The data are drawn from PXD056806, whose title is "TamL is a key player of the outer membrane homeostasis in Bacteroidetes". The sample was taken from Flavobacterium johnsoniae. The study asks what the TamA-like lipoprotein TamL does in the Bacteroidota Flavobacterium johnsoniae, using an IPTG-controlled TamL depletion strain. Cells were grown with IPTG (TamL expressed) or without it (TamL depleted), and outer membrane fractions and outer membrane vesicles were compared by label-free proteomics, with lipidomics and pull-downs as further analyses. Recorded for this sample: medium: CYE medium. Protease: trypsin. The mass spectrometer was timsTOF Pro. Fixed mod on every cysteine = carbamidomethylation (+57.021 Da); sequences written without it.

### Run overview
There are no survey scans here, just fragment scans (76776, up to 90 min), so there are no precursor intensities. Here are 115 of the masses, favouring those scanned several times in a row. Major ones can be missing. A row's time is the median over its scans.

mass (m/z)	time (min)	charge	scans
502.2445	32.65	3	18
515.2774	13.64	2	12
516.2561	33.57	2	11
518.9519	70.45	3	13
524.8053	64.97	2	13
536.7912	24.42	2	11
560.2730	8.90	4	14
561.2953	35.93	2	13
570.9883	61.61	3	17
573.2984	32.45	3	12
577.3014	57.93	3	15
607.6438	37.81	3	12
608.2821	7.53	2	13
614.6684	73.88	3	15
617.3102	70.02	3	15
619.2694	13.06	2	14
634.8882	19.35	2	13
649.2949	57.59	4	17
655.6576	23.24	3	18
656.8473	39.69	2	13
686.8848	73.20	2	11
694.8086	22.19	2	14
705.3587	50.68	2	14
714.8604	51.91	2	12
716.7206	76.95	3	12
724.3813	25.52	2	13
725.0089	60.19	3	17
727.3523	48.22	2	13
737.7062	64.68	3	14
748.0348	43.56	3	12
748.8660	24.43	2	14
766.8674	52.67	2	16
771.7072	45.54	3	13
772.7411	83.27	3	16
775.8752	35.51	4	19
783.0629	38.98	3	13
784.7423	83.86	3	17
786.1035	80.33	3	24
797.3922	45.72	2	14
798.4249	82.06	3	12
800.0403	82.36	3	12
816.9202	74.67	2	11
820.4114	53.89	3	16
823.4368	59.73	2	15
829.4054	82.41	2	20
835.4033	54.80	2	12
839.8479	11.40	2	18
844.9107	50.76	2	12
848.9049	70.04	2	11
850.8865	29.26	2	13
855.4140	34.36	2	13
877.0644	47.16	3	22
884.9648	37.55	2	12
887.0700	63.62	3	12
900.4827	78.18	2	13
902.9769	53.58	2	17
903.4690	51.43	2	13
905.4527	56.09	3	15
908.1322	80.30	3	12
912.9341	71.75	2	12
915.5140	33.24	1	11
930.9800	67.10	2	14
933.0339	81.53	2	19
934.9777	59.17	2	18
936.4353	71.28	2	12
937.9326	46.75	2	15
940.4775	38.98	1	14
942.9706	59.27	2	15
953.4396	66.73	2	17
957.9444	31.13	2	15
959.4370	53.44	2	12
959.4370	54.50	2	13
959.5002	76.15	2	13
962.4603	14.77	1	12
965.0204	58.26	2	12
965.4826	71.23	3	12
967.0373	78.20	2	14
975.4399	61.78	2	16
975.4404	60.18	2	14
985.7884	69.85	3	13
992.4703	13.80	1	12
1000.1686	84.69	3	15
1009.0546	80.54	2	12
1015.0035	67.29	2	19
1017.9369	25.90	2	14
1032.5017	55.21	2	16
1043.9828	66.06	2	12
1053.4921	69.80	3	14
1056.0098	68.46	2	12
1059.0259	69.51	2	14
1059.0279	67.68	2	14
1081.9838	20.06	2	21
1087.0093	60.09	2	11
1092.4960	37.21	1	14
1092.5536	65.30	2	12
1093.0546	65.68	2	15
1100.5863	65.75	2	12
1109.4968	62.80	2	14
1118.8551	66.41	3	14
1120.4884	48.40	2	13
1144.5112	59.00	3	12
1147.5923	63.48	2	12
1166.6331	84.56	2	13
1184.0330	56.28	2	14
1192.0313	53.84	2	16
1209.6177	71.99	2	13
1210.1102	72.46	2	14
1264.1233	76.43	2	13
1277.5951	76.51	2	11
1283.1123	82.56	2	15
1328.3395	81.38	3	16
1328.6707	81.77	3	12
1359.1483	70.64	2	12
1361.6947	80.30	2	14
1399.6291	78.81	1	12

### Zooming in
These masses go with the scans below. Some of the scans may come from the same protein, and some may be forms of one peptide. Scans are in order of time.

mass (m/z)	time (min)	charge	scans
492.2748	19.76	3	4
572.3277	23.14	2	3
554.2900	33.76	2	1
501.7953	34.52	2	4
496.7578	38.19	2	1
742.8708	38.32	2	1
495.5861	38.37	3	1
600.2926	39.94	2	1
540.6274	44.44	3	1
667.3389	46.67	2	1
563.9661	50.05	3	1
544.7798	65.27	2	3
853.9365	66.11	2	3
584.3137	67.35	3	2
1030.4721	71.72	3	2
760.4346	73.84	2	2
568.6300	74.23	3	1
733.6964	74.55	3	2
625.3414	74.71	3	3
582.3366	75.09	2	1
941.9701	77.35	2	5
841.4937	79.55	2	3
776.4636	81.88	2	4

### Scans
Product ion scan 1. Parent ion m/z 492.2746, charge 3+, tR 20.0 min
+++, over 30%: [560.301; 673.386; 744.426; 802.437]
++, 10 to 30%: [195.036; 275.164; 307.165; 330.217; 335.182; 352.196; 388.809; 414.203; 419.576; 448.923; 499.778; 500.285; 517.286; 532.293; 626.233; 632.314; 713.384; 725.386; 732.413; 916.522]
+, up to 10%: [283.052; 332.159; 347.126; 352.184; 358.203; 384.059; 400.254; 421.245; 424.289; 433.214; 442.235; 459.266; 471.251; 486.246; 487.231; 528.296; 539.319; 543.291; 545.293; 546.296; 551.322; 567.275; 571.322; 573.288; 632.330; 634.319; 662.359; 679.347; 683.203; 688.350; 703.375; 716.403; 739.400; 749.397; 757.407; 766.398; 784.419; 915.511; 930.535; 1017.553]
Hits: unidentified

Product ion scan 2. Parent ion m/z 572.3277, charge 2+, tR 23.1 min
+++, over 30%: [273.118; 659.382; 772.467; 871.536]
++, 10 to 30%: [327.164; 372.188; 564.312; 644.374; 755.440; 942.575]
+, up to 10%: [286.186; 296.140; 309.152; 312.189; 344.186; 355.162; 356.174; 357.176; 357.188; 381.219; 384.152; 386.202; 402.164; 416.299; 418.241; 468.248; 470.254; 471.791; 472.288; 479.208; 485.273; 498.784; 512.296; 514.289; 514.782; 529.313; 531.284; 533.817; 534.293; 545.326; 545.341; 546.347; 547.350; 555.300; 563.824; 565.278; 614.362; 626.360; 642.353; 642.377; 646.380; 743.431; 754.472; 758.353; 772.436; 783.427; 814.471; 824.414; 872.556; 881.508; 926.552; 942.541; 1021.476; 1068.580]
Hits:
#1 SNAVINEIRK, 0.99
Source protein: UspA domain protein (Fjoh_3232, A5FEX1)
Matched peaks: 273.118 is b3, 286.186 is y2-NH3, 355.162 is b4-NH3, 357.176 is internal-INE, 372.188 is b4, 416.299 is y3, 468.248 is b5-NH3, 471.791 is y8^2+, 485.273 is b5, 545.341 is y4, 642.353 is y5-NH3, 659.382 is y5, 755.440 is y6-NH3, 772.467 is y6, 824.414 is b8-NH3, 871.536 is y7, 942.575 is y8

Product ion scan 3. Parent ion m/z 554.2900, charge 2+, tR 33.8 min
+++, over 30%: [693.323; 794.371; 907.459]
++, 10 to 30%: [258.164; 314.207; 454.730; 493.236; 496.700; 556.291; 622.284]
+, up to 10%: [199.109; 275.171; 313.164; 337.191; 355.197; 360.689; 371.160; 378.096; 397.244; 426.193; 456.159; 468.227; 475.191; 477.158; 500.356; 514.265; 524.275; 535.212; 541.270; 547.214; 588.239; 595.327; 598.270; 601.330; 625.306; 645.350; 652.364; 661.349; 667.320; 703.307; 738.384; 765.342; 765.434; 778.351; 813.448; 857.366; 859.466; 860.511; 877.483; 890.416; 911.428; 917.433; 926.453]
Hits:
#1 SLITAESMQK, 0.99
Source protein: UspA domain protein (Fjoh_3232, A5FEX1)
Matched peaks: 275.171 is y2, 314.207 is b3, 397.244 is b4-H2O, 622.284 is y5, 693.323 is y6, 794.371 is y7, 907.459 is y8

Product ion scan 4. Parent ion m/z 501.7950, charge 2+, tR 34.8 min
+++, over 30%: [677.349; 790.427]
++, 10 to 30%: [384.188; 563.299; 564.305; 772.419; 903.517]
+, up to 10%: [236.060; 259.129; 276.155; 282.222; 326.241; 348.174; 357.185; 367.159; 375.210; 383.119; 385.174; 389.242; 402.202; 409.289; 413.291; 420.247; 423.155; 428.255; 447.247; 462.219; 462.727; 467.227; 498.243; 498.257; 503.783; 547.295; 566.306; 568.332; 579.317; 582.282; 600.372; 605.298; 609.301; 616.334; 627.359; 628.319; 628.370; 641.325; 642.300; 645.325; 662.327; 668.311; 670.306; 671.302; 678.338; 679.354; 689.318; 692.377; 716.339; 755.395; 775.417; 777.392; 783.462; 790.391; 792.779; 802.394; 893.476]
Hits:
#1 VLLNSSIEK, 0.99
Source protein: UspA domain protein (Fjoh_3232, A5FEX1)
Matched peaks: 259.129 is y2-NH3, 276.155 is y2, 326.241 is b3, 389.242 is y3, 563.299 is y5, 677.349 is y6, 772.419 is y7-H2O, 790.427 is y7, 903.517 is y8

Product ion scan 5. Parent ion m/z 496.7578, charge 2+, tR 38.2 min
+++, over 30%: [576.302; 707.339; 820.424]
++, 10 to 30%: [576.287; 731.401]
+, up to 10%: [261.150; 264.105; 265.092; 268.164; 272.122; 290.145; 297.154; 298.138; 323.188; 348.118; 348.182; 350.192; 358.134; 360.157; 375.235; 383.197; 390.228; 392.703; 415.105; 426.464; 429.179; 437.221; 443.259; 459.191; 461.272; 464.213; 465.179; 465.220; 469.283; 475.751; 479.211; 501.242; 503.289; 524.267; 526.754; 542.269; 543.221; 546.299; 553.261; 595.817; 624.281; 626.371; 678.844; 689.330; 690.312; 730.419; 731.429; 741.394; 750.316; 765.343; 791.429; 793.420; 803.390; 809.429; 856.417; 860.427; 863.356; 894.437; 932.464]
Hits:
#1 ATIMDLSNK, 0.99
Source protein: Electron transport protein SCO1/SenC (Fjoh_1663, A5FJC0)
Matched peaks: 268.164 is b3-H2O, 360.157 is internal-IMD, 443.259 is y4-H2O, 461.272 is y4, 576.302 is y5, 689.330 is y6-H2O, 690.312 is y6-NH3, 707.339 is y6, 803.390 is y7-NH3, 820.424 is y7

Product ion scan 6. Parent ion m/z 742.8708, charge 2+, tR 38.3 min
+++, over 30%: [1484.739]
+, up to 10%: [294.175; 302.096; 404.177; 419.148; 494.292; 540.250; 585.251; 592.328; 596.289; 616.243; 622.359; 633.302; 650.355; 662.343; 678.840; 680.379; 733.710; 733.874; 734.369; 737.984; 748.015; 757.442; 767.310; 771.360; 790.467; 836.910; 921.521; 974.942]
Hits:
#1 EGDYVNKGQSLFK, 0.90
Source protein: Efflux transporter, RND family, MFP subunit (Fjoh_3228, A5FEW7)
Matched peaks: 294.175 is y2, 302.096 is b3, 494.292 is y4, 592.328 is y10^2+, 596.289 is b11^2+, 622.359 is y5, 662.343 is y6-NH3, 733.874 is precursor-H2O^2+, 734.369 is precursor-NH3^2+, 921.521 is y8, 1484.739 is precursor

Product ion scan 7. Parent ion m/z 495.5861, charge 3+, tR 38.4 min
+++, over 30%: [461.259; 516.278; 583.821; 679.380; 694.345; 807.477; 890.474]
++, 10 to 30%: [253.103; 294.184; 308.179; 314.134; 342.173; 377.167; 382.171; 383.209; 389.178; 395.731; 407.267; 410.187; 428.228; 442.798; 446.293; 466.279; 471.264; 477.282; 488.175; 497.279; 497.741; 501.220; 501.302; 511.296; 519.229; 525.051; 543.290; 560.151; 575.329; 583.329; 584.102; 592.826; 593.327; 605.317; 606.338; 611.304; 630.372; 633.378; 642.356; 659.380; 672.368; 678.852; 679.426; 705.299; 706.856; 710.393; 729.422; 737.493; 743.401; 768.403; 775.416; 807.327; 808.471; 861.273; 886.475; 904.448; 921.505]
Hits:
#1 EGDYVNKGQSLFK, 0.90
Source protein: Efflux transporter, RND family, MFP subunit (Fjoh_3228, A5FEW7)
Matched peaks: 294.184 is y2, 395.731 is y7-NH3^2+, 407.267 is y3, 428.228 is internal-NKGQ, 461.259 is y8^2+, 583.329 is y10-H2O^2+, 583.821 is y10-NH3^2+, 679.380 is y6, 807.477 is y7, 921.505 is y8

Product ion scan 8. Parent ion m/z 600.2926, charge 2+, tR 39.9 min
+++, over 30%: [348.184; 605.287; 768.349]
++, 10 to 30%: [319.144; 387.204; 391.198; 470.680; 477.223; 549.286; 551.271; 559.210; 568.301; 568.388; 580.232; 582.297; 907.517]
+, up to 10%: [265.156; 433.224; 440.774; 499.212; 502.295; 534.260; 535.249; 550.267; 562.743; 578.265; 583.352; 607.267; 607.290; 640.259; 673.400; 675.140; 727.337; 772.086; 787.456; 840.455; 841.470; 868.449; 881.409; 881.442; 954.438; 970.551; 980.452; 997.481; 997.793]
Hits:
#1 GFNLYAGENSK, 0.99
Source protein: Electron transport protein SCO1/SenC (Fjoh_1663, A5FJC0)
Matched peaks: 319.144 is b3, 348.184 is y3, 391.198 is internal-NLY, 477.223 is y4, 534.260 is y5, 578.265 is b5-NH3, 605.287 is y6, 768.349 is y7, 881.442 is y8

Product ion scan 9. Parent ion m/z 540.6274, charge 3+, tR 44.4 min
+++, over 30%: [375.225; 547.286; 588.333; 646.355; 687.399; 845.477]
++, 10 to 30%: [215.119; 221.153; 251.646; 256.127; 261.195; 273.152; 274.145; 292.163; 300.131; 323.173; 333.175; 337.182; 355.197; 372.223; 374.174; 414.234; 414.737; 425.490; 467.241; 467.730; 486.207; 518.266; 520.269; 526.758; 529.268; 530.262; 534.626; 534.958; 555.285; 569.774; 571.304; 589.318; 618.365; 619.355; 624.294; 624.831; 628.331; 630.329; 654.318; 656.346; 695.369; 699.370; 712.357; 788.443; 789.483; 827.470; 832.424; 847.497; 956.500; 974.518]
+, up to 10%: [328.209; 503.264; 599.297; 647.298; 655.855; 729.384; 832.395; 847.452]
Hits:
#1 KYPGTVEGTVNVDIK, 0.99
Source protein: Efflux transporter, RND family, MFP subunit (Fjoh_3228, A5FEW7)
Matched peaks: 256.127 is internal-PGT, 274.145 is b5^2+, 292.163 is b2, 355.197 is internal-PGTV, 375.225 is y3, 414.234 is y8-H2O^2+, 467.241 is b9^2+, 529.268 is b5-H2O, 530.262 is b5-NH3, 534.626 is precursor-H2O^3+, 534.958 is precursor-NH3^3+, 547.286 is b5, 571.304 is y5-NH3, 588.333 is y5, 646.355 is b6, 655.855 is y13-H2O^2+, 656.346 is y13-NH3^2+, 687.399 is y6, 788.443 is y7, 827.470 is y8-H2O, 832.424 is b8, 845.477 is y8, 956.500 is y9-H2O, 974.518 is y9

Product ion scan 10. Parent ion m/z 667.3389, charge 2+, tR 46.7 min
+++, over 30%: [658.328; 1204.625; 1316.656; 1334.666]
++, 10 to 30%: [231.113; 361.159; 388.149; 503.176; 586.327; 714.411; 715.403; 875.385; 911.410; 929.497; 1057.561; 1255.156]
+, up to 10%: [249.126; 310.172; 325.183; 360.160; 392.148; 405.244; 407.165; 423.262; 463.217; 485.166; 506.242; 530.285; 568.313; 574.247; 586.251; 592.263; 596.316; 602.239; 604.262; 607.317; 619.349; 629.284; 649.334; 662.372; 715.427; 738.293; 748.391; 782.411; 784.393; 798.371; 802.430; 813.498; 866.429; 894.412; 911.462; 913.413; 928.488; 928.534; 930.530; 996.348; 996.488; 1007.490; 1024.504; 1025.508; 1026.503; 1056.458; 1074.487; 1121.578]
Hits:
#1 EFEDVKYIYK, 0.99
Source protein: UspA domain protein (Fjoh_3232, A5FEX1)
Matched peaks: 249.126 is a2, 310.172 is y2, 388.149 is b3-H2O, 392.148 is internal-FED, 423.262 is y3, 503.176 is b4-H2O, 568.313 is y4-H2O, 586.327 is y4, 602.239 is b5-H2O, 658.328 is precursor-H2O^2+, 714.411 is y5, 813.498 is y6, 911.410 is b7, 1007.490 is b8-NH3, 1024.504 is b8, 1057.561 is y8, 1204.625 is y9

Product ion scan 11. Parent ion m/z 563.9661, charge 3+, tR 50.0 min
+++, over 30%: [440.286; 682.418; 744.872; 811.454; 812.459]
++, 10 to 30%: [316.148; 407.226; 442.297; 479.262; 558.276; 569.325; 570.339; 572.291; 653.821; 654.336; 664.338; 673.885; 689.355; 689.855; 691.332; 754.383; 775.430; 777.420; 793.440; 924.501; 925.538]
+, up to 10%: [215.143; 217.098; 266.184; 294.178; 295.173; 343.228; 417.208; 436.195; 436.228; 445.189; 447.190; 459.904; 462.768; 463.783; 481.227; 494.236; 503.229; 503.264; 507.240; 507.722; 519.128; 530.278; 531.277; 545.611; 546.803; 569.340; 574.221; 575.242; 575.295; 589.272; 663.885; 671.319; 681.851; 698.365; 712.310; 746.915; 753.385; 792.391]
Hits:
#1 ALQAGTSHFLGQNFAK, 0.99
Source protein: Proline--tRNA ligase (proS, A5FA31)
Matched peaks: 295.173 is b3-H2O, 459.904 is y13^3+, 479.262 is y4, 531.277 is y9^2+, 558.276 is precursor-NH3^3+, 653.821 is y12^2+, 654.336 is b13-H2O^2+, 664.338 is y6, 689.355 is y13^2+, 689.855 is y13^2+ M+1, 744.872 is y14-NH3^2+, 753.385 is y14^2+, 777.420 is y7, 924.501 is y8

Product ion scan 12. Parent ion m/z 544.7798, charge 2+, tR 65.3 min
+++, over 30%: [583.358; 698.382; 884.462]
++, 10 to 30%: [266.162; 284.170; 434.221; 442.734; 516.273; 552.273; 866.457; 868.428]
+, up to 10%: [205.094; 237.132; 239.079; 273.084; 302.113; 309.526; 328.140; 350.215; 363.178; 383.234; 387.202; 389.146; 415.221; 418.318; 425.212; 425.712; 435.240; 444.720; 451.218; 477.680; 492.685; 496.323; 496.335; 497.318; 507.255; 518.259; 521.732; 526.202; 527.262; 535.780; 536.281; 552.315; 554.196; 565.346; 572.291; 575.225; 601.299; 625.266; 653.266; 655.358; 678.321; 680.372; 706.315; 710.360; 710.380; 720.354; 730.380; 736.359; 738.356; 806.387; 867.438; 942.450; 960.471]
Hits:
#1 GFWDSLVHK, 0.99
Source protein: UspA domain protein (Fjoh_3232, A5FEX1)
Matched peaks: 205.094 is b2, 266.162 is y2-H2O, 284.170 is y2, 302.113 is internal-WD, 350.215 is internal-LVH, 363.178 is a3, 383.234 is y3, 389.146 is internal-WDS, 415.221 is internal-DSLV, 434.221 is y7-NH3^2+, 442.734 is y7^2+, 496.323 is y4, 507.255 is y8-H2O^2+, 516.273 is y8^2+, 535.780 is precursor-H2O^2+, 565.346 is y5-H2O, 575.225 is b5-H2O, 583.358 is y5, 678.321 is a6, 680.372 is y6-H2O, 698.382 is y6, 706.315 is b6, 866.457 is y7-H2O, 867.438 is y7-NH3, 884.462 is y7, 942.450 is b8

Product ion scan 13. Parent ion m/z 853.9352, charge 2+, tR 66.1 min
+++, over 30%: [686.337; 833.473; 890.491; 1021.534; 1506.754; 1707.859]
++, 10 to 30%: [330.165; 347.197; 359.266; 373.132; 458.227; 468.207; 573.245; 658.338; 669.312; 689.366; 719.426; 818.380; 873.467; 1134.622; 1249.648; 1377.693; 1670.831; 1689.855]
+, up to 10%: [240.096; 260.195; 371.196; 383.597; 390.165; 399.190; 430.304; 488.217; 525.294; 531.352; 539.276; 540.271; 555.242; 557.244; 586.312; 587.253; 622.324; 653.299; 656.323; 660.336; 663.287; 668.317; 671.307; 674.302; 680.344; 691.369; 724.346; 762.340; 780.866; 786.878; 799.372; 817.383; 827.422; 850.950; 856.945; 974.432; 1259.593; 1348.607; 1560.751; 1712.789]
Hits:
#1 SLEQDLMGNSTTAVIK, 0.99
Source protein: UspA domain protein (Fjoh_3232, A5FEX1)
Matched peaks: 260.195 is y2, 330.165 is b3, 359.266 is y3, 371.196 is internal-LEQ, 430.304 is y4, 458.227 is b4, 488.217 is internal-QDLM, 531.352 is y5, 555.242 is b5-H2O, 573.245 is b5, 658.338 is a6, 668.317 is b6-H2O, 669.312 is b6-NH3, 680.344 is y13-H2O^2+, 686.337 is b6, 689.366 is y13^2+, 719.426 is y7, 799.372 is b7-H2O, 817.383 is b7, 833.473 is y8, 873.467 is y9-NH3, 890.491 is y9, 1021.534 is y10, 1134.622 is y11, 1249.648 is y12, 1348.607 is b13, 1377.693 is y13, 1506.754 is y14, 1560.751 is b15

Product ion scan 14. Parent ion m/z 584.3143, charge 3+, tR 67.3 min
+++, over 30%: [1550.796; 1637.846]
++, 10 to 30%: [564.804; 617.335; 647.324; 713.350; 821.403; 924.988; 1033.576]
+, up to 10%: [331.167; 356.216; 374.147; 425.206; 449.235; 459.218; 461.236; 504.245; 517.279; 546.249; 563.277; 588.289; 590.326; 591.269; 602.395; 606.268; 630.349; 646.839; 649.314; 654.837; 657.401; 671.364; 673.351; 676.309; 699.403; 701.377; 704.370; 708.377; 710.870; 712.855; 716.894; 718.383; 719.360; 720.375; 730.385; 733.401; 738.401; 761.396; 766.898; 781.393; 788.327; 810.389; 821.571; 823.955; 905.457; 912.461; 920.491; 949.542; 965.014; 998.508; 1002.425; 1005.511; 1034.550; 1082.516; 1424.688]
Hits:
#1 ISLEQFLVSKNESEK, 0.99
Source protein: Hypothetical lipoprotein (Fjoh_1393, A5FK44)
Matched peaks: 459.218 is internal-SKNE, 517.279 is y9^2+, 606.268 is y5, 630.349 is b11^2+, 654.837 is y11^2+, 718.383 is b6, 719.360 is y12^2+, 738.401 is b13^2+, 766.898 is y13-H2O^2+, 821.403 is y7, 1550.796 is y13, 1637.846 is y14

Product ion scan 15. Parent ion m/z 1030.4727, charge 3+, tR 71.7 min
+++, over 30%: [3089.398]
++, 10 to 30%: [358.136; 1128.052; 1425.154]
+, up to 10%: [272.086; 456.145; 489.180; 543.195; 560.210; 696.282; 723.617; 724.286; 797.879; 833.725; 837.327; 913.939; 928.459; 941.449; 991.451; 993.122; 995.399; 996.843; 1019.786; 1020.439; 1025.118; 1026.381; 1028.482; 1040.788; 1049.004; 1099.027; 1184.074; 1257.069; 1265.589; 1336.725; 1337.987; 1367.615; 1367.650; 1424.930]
Hits:
#1 NQDMAYNGTITTADSYSSIEWLDHSAAK, 0.90
Source protein: Hypothetical lipoprotein (Fjoh_1393, A5FK44)
Matched peaks: 358.136 is b3, 489.180 is b4, 543.195 is b5-NH3, 560.210 is b5, 837.327 is b7, 991.451 is y18^2+, 995.399 is b9, 1184.074 is y22^2+, 1257.069 is y23-NH3^2+, 1265.589 is y23^2+, 3089.398 is precursor

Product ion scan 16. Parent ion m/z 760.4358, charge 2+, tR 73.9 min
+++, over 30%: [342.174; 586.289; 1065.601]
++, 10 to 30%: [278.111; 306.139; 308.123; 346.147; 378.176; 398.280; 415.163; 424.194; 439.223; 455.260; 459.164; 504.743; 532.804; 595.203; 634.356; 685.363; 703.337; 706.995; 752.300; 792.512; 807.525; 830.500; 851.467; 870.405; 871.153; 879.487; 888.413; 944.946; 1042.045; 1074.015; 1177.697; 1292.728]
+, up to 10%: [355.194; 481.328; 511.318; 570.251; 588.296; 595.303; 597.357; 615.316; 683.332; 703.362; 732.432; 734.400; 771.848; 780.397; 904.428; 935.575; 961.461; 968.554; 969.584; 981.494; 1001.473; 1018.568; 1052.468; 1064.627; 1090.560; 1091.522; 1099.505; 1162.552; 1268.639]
Hits:
#1 NLNIPVLAVPENAR, 0.90
Source protein: UspA domain protein (Fjoh_3232, A5FEX1) (or a close relative)
Matched peaks: 342.174 is b3, 455.260 is b4, 586.289 is y5, 634.356 is b6-NH3, 685.363 is y6, 851.467 is y8-H2O, 968.554 is y9, 1065.601 is y10, 1292.728 is y12

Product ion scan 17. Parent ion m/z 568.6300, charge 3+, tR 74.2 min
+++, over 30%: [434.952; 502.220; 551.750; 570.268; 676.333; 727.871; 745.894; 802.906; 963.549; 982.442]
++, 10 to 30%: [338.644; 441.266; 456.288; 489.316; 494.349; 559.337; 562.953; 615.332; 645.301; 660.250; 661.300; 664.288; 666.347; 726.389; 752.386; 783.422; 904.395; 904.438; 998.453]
Hits:
#1 VNGGFEHSGLFALIDK, 0.90
Source protein: Electron transport protein SCO1/SenC (Fjoh_1663, A5FJC0)
Matched peaks: 559.337 is y5, 562.953 is precursor-NH3^3+, 615.332 is y11^2+, 745.894 is y14^2+, 802.906 is y15^2+, 963.549 is y9, 998.453 is b10

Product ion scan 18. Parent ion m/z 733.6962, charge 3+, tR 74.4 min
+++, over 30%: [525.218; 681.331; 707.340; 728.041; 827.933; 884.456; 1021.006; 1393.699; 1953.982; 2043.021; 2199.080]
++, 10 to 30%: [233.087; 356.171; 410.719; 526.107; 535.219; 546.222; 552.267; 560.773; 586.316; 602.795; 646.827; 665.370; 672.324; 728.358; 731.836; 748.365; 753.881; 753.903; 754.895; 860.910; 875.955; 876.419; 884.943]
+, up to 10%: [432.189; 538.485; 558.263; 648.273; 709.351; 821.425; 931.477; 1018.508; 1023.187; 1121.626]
Hits:
#1 SASWNFLTGDKATIMDLSNK, 0.90
Source protein: Electron transport protein SCO1/SenC (Fjoh_1663, A5FJC0)
Matched peaks: 410.719 is y7^2+, 432.189 is b4, 546.222 is b5, 646.827 is y12^2+, 681.331 is b13-H2O^2+, 707.340 is y6, 753.903 is y14^2+, 860.910 is b16-H2O^2+, 875.955 is y16-NH3^2+, 884.456 is y16^2+, 1021.006 is y18^2+, 1393.699 is y13, 1953.982 is y17, 2199.080 is precursor

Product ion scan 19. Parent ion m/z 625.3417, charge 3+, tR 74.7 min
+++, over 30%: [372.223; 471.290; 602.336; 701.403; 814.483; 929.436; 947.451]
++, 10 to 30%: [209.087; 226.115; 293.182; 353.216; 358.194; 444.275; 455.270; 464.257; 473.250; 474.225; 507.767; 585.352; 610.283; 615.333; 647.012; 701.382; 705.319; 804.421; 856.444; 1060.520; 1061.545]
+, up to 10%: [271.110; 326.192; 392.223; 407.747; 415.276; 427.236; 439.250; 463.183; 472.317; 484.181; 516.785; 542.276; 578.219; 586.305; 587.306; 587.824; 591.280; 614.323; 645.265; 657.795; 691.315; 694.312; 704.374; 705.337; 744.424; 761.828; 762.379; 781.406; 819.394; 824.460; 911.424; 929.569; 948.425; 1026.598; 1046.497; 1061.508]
Hits:
#1 EIKNFEADILVMVPQK, 0.90
Source protein: UspA domain protein (Fjoh_3232, A5FEX1)
Matched peaks: 353.216 is b3-H2O, 372.223 is y3, 407.747 is y7^2+, 427.236 is internal-VMVP, 463.183 is internal-FEAD, 471.290 is y4, 474.225 is b8^2+, 587.306 is b10^2+, 602.336 is y5, 614.323 is b5-H2O, 701.403 is y6, 814.483 is y7, 929.436 is b8-H2O, 947.451 is b8, 1060.520 is b9

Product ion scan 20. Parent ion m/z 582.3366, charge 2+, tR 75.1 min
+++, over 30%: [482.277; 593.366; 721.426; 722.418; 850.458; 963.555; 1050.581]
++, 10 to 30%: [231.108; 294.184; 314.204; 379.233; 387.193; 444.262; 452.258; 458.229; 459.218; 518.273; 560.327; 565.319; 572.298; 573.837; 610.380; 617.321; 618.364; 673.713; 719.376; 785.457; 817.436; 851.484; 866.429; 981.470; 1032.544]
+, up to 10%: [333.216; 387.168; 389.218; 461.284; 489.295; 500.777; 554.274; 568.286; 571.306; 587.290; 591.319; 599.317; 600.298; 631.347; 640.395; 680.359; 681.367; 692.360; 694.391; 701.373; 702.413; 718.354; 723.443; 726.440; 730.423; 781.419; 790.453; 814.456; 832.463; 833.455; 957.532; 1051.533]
Hits:
#1 ISLEQFLVSK, 0.99
Source protein: Hypothetical lipoprotein (Fjoh_1393, A5FK44)
Matched peaks: 314.204 is b3, 333.216 is y3, 389.218 is internal-QFL, 482.277 is y8^2+, 554.274 is b5-NH3, 571.306 is b5, 593.366 is y5, 721.426 is y6, 832.463 is y7-H2O, 833.455 is y7-NH3, 850.458 is y7, 963.555 is y8, 1050.581 is y9

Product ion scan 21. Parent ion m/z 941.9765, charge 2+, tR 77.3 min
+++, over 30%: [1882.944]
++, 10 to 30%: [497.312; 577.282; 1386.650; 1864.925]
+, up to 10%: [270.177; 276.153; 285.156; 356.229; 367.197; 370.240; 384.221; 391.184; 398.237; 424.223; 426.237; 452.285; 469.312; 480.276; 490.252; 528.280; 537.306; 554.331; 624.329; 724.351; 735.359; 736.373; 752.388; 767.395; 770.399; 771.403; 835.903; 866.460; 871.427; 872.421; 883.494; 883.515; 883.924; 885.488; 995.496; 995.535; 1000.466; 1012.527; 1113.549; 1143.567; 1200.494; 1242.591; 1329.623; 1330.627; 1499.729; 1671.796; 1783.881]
Hits:
#1 VIGNLGSEIEFFSVDEK, 0.99
Source protein: UspA domain protein (Fjoh_3232, A5FEX1)
Matched peaks: 270.177 is b3, 276.153 is y2, 285.156 is internal-IGN, 356.229 is a4, 367.197 is b4-NH3, 384.221 is b4, 391.184 is y3, 469.312 is a5, 480.276 is b5-NH3, 490.252 is y4, 497.312 is b5, 537.306 is b6-NH3, 554.331 is b6, 577.282 is y5, 624.329 is b7-NH3, 724.351 is y6, 752.388 is b8-H2O, 770.399 is b8, 835.903 is y15^2+, 866.460 is b9-NH3, 871.427 is y7, 883.494 is b9, 883.924 is y16-NH3^2+, 995.496 is b10-NH3, 1000.466 is y8, 1012.527 is b10, 1113.549 is y9, 1242.591 is y10, 1329.623 is y11, 1386.650 is y12, 1499.729 is y13, 1783.881 is y16, 1882.944 is precursor

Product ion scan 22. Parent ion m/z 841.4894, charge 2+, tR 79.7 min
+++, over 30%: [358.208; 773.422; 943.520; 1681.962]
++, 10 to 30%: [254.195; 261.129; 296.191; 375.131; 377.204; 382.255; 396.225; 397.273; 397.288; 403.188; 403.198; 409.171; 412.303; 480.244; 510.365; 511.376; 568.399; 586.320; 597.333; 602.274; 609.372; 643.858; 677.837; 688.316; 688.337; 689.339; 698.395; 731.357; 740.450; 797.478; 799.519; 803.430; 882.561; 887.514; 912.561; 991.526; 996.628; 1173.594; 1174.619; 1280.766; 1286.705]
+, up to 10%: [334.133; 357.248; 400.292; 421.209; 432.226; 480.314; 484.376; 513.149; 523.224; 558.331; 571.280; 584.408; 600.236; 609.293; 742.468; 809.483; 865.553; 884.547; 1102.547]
Hits:
#1 IM[Oxidation]AAGLDIPLLSIPKN, 0.90
Source protein: UspA domain protein (Fjoh_3232, A5FEX1)
Matched peaks: 261.129 is b2, 358.208 is y3, 396.225 is b5-CH4SO, 403.198 is b4, 558.331 is y5, 688.337 is b7, 809.483 is precursor-CH4SO^2+, 1681.962 is precursor
Likely also present: VIIAITEGIPVADMIK, 2+, precursor 841.99. Ions: 510.365 is b5, 773.422 is y7, 797.478 is b8, 1286.705 is y12

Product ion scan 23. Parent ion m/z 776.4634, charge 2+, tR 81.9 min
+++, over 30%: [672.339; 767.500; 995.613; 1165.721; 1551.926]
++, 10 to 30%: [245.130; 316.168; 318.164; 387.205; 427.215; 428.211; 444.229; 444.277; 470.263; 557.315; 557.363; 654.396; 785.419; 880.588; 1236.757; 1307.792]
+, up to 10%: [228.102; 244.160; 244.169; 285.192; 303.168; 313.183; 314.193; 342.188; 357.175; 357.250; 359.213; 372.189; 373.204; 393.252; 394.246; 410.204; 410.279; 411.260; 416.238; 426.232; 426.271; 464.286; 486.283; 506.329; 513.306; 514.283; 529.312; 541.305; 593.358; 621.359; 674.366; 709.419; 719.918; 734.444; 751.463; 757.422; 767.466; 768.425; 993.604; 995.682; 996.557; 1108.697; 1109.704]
Hits:
#1 IMAAGLDIPLLSIPK, 0.99
Source protein: UspA domain protein (Fjoh_3232, A5FEX1)
Matched peaks: 244.169 is y2, 245.130 is b2, 316.168 is b3, 357.175 is internal-AGLD, 357.250 is y3, 359.213 is a4, 387.205 is b4, 411.260 is internal-PLLS, 426.271 is y4-H2O, 444.229 is b5, 444.277 is y4, 557.315 is b6, 557.363 is y5, 654.396 is y13^2+, 672.339 is b7, 719.918 is y14^2+, 757.422 is a8, 767.466 is precursor-H2O^2+, 767.500 is y7, 785.419 is b8, 880.588 is y8, 995.613 is y9, 1108.697 is y10, 1109.704 is y10 M+1, 1165.721 is y11, 1236.757 is y12, 1307.792 is y13, 1551.926 is precursor

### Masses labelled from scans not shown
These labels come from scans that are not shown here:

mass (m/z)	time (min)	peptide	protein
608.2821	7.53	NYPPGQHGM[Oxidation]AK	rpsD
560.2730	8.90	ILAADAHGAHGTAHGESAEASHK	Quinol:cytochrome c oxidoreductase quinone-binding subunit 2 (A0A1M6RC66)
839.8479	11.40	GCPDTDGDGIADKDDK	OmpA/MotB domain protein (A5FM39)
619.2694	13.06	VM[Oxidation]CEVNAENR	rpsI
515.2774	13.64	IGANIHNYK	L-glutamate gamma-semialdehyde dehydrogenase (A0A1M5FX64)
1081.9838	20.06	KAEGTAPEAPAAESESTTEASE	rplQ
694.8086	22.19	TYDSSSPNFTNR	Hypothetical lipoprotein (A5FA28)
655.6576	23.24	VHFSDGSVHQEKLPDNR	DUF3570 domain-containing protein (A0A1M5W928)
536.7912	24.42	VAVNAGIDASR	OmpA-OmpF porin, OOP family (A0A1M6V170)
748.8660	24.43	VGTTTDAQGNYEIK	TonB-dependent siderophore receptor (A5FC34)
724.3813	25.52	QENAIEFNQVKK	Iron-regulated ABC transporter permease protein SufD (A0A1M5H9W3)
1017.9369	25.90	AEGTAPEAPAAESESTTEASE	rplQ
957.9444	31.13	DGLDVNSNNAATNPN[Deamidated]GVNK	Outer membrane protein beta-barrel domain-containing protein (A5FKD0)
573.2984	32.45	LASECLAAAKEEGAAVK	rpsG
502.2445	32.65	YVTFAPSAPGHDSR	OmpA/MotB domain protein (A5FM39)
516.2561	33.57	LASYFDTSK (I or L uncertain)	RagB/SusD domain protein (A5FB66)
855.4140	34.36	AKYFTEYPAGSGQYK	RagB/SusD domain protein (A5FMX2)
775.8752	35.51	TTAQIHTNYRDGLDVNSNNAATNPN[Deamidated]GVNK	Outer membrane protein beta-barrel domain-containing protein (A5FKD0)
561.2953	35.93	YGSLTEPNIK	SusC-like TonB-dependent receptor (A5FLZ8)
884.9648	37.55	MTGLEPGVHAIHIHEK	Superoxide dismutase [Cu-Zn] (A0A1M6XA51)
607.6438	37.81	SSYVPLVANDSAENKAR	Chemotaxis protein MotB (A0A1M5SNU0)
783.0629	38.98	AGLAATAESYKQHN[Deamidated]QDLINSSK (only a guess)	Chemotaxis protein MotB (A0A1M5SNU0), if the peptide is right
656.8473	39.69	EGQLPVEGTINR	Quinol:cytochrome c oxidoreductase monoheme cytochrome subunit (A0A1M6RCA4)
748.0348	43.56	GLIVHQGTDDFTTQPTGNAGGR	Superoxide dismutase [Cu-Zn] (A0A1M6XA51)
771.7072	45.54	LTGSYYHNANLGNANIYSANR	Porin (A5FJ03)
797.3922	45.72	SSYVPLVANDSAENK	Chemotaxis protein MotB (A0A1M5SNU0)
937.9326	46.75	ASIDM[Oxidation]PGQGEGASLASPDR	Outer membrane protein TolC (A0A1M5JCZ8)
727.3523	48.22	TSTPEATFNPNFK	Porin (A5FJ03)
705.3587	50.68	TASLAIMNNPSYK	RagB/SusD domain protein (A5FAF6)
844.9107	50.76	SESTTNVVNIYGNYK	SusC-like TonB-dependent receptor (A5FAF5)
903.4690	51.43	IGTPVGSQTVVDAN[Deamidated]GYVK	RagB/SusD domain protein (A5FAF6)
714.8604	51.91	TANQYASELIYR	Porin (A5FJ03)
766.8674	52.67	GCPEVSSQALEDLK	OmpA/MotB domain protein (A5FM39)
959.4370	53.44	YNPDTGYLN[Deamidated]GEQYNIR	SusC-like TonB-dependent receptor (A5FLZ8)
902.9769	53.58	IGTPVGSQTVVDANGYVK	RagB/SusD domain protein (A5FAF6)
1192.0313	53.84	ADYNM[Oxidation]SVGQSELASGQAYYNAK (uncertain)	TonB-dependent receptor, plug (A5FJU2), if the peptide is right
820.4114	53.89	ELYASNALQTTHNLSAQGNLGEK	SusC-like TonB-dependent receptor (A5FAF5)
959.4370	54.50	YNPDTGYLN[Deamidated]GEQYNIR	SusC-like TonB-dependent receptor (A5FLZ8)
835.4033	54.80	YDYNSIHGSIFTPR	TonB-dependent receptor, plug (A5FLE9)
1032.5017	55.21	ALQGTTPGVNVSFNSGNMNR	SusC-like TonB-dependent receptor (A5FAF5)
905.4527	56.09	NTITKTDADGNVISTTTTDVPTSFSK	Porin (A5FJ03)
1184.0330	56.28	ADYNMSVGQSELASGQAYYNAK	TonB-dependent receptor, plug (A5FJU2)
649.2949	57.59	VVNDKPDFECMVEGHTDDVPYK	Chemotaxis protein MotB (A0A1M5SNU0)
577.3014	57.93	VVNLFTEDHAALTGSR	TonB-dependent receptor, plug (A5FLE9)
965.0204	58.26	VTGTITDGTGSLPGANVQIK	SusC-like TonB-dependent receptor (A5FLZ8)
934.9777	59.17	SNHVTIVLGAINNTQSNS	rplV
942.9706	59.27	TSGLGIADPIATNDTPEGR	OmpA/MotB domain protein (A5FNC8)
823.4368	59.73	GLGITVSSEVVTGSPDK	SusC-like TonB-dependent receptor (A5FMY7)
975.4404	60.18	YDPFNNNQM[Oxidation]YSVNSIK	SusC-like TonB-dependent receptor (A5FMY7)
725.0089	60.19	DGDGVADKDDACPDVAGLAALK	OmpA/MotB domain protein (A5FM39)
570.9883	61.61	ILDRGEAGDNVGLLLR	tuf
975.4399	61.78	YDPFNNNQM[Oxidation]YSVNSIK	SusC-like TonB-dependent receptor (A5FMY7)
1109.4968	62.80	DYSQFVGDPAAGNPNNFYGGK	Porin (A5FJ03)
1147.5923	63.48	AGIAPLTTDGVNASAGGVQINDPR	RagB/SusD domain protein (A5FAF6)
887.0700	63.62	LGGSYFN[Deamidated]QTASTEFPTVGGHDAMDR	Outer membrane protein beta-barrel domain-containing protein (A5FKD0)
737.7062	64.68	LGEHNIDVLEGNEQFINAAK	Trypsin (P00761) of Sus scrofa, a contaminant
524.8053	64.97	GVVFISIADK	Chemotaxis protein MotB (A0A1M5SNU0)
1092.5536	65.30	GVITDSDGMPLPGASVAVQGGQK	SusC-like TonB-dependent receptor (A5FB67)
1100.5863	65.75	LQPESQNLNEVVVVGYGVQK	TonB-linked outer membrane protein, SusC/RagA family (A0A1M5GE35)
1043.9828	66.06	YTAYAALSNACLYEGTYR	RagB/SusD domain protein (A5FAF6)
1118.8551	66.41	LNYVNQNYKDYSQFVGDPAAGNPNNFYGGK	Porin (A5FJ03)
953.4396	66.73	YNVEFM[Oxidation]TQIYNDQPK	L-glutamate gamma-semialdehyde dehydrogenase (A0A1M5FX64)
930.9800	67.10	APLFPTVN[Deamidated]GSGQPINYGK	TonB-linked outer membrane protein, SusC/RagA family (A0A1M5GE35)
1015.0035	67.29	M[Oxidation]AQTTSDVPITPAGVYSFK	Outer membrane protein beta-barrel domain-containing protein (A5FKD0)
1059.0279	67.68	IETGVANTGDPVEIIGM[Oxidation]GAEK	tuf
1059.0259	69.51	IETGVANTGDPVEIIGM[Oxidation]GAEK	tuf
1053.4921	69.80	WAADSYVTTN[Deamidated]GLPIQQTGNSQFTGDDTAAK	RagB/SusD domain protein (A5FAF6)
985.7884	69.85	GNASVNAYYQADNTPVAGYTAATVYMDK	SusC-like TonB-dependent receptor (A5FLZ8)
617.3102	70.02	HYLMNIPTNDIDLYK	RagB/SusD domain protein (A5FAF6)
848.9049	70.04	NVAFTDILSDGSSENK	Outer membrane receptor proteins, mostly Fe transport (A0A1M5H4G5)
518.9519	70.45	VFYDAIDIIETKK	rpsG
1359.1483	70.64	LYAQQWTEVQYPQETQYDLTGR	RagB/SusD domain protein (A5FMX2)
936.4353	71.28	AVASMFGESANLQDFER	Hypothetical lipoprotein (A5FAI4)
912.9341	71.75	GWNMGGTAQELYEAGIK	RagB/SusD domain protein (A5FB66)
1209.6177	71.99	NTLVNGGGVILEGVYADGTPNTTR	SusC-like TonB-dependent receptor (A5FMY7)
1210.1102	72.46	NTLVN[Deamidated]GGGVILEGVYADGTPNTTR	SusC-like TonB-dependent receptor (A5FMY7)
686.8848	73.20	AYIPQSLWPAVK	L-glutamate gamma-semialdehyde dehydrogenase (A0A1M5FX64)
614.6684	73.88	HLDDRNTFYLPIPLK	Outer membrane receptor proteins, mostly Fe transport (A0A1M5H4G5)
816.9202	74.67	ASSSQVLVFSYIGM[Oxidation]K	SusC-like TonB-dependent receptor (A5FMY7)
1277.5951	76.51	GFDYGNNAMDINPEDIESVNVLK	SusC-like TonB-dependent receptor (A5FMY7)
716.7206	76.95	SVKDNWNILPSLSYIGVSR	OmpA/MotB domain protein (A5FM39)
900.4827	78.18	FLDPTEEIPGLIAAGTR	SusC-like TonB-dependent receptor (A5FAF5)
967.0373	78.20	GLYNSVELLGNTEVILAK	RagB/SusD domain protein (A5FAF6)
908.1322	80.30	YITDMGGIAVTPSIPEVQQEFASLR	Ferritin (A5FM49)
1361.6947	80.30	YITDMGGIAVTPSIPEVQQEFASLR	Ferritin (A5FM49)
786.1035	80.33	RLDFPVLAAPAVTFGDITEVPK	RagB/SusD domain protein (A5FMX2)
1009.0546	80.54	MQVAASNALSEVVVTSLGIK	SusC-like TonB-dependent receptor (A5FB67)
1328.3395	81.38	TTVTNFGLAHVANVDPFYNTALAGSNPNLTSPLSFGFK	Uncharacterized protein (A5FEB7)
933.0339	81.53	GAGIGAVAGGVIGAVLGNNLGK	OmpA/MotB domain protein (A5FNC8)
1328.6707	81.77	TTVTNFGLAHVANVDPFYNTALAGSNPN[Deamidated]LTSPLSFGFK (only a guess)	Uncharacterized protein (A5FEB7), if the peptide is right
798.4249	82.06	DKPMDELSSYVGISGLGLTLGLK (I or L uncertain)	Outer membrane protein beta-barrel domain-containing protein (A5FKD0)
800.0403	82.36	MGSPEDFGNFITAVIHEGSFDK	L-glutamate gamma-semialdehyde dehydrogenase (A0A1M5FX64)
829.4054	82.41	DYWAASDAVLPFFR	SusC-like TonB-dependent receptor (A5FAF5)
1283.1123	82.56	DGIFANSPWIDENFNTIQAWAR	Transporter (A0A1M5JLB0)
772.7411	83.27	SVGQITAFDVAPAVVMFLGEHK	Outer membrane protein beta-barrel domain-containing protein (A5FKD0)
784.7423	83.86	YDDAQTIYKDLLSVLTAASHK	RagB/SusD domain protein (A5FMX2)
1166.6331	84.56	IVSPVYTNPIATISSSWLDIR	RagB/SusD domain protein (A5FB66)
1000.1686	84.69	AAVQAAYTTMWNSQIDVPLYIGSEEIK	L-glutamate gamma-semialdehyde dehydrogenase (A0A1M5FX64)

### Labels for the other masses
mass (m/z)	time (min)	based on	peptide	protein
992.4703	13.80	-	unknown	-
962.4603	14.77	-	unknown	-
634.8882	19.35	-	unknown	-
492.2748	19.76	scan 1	unknown	-
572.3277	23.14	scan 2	SNAVINEIRK	UspA domain protein (A5FEX1)
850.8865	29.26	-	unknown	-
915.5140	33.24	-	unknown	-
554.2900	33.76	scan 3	SLITAESMQK	UspA domain protein (A5FEX1)
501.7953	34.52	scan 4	VLLNSSIEK	UspA domain protein (A5FEX1)
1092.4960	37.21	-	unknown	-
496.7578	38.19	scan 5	ATIMDLSNK	Electron transport protein SCO1/SenC (A5FJC0)
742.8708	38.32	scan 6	EGDYVNKGQSLFK	Efflux transporter, RND family, MFP subunit (A5FEW7)
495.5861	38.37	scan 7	EGDYVNKGQSLFK	Efflux transporter, RND family, MFP subunit (A5FEW7)
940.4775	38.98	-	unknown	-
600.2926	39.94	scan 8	GFNLYAGENSK	Electron transport protein SCO1/SenC (A5FJC0)
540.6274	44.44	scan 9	KYPGTVEGTVNVDIK	Efflux transporter, RND family, MFP subunit (A5FEW7)
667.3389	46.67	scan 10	EFEDVKYIYK	UspA domain protein (A5FEX1)
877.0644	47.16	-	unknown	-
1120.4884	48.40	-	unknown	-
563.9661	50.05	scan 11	ALQAGTSHFLGQNFAK	proS
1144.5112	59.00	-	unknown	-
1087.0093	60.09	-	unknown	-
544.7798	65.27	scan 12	GFWDSLVHK	UspA domain protein (A5FEX1)
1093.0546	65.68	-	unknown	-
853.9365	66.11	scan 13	SLEQDLMGNSTTAVIK	UspA domain protein (A5FEX1)
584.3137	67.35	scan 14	ISLEQFLVSKNESEK	Hypothetical lipoprotein (A5FK44)
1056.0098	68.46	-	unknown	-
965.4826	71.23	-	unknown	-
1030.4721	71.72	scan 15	NQDMAYNGTITTADSYSSIEWLDHSAAK	Hypothetical lipoprotein (A5FK44)
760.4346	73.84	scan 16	NLNIPVLAVPENAR	UspA domain protein (A5FEX1) (or a close relative)
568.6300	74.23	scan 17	VNGGFEHSGLFALIDK	Electron transport protein SCO1/SenC (A5FJC0)
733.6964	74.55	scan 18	SASWNFLTGDKATIMDLSNK	Electron transport protein SCO1/SenC (A5FJC0)
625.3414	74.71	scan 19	EIKNFEADILVMVPQK	UspA domain protein (A5FEX1)
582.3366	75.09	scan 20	ISLEQFLVSK	Hypothetical lipoprotein (A5FK44)
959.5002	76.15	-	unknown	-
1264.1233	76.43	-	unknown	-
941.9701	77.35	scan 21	VIGNLGSEIEFFSVDEK	UspA domain protein (A5FEX1)
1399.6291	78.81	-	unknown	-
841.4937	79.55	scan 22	IM[Oxidation]AAGLDIPLLSIPKN	UspA domain protein (A5FEX1)
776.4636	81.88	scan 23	IMAAGLDIPLLSIPK	UspA domain protein (A5FEX1)

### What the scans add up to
- Scans 2, 3, 4, 10, 12, 13, 16, 19, 21, 22 and 23: 11 peptides of UspA domain protein (Fjoh_3232, A5FEX1). These scans cover residues 50-59, 116-145, 173-189, 200-218, 222-247, 249-257 and 262-277 of its 277 residues. 1 of the peptides could also come from a close relative.
- Scans 5, 8, 17 and 18: 4 peptides of Electron transport protein SCO1/SenC (Fjoh_1663, A5FJC0). These scans cover residues 143-189 of its 228 residues.
- Scans 6, 7 and 9: 2 peptides of Efflux transporter, RND family, MFP subunit (Fjoh_3228, A5FEW7). These scans cover residues 59-73 and 87-99 of its 378 residues.
- Scans 14, 15 and 20: 3 peptides of Hypothetical lipoprotein (Fjoh_1393, A5FK44). These scans cover residues 339-366 and 400-414 of its 456 residues.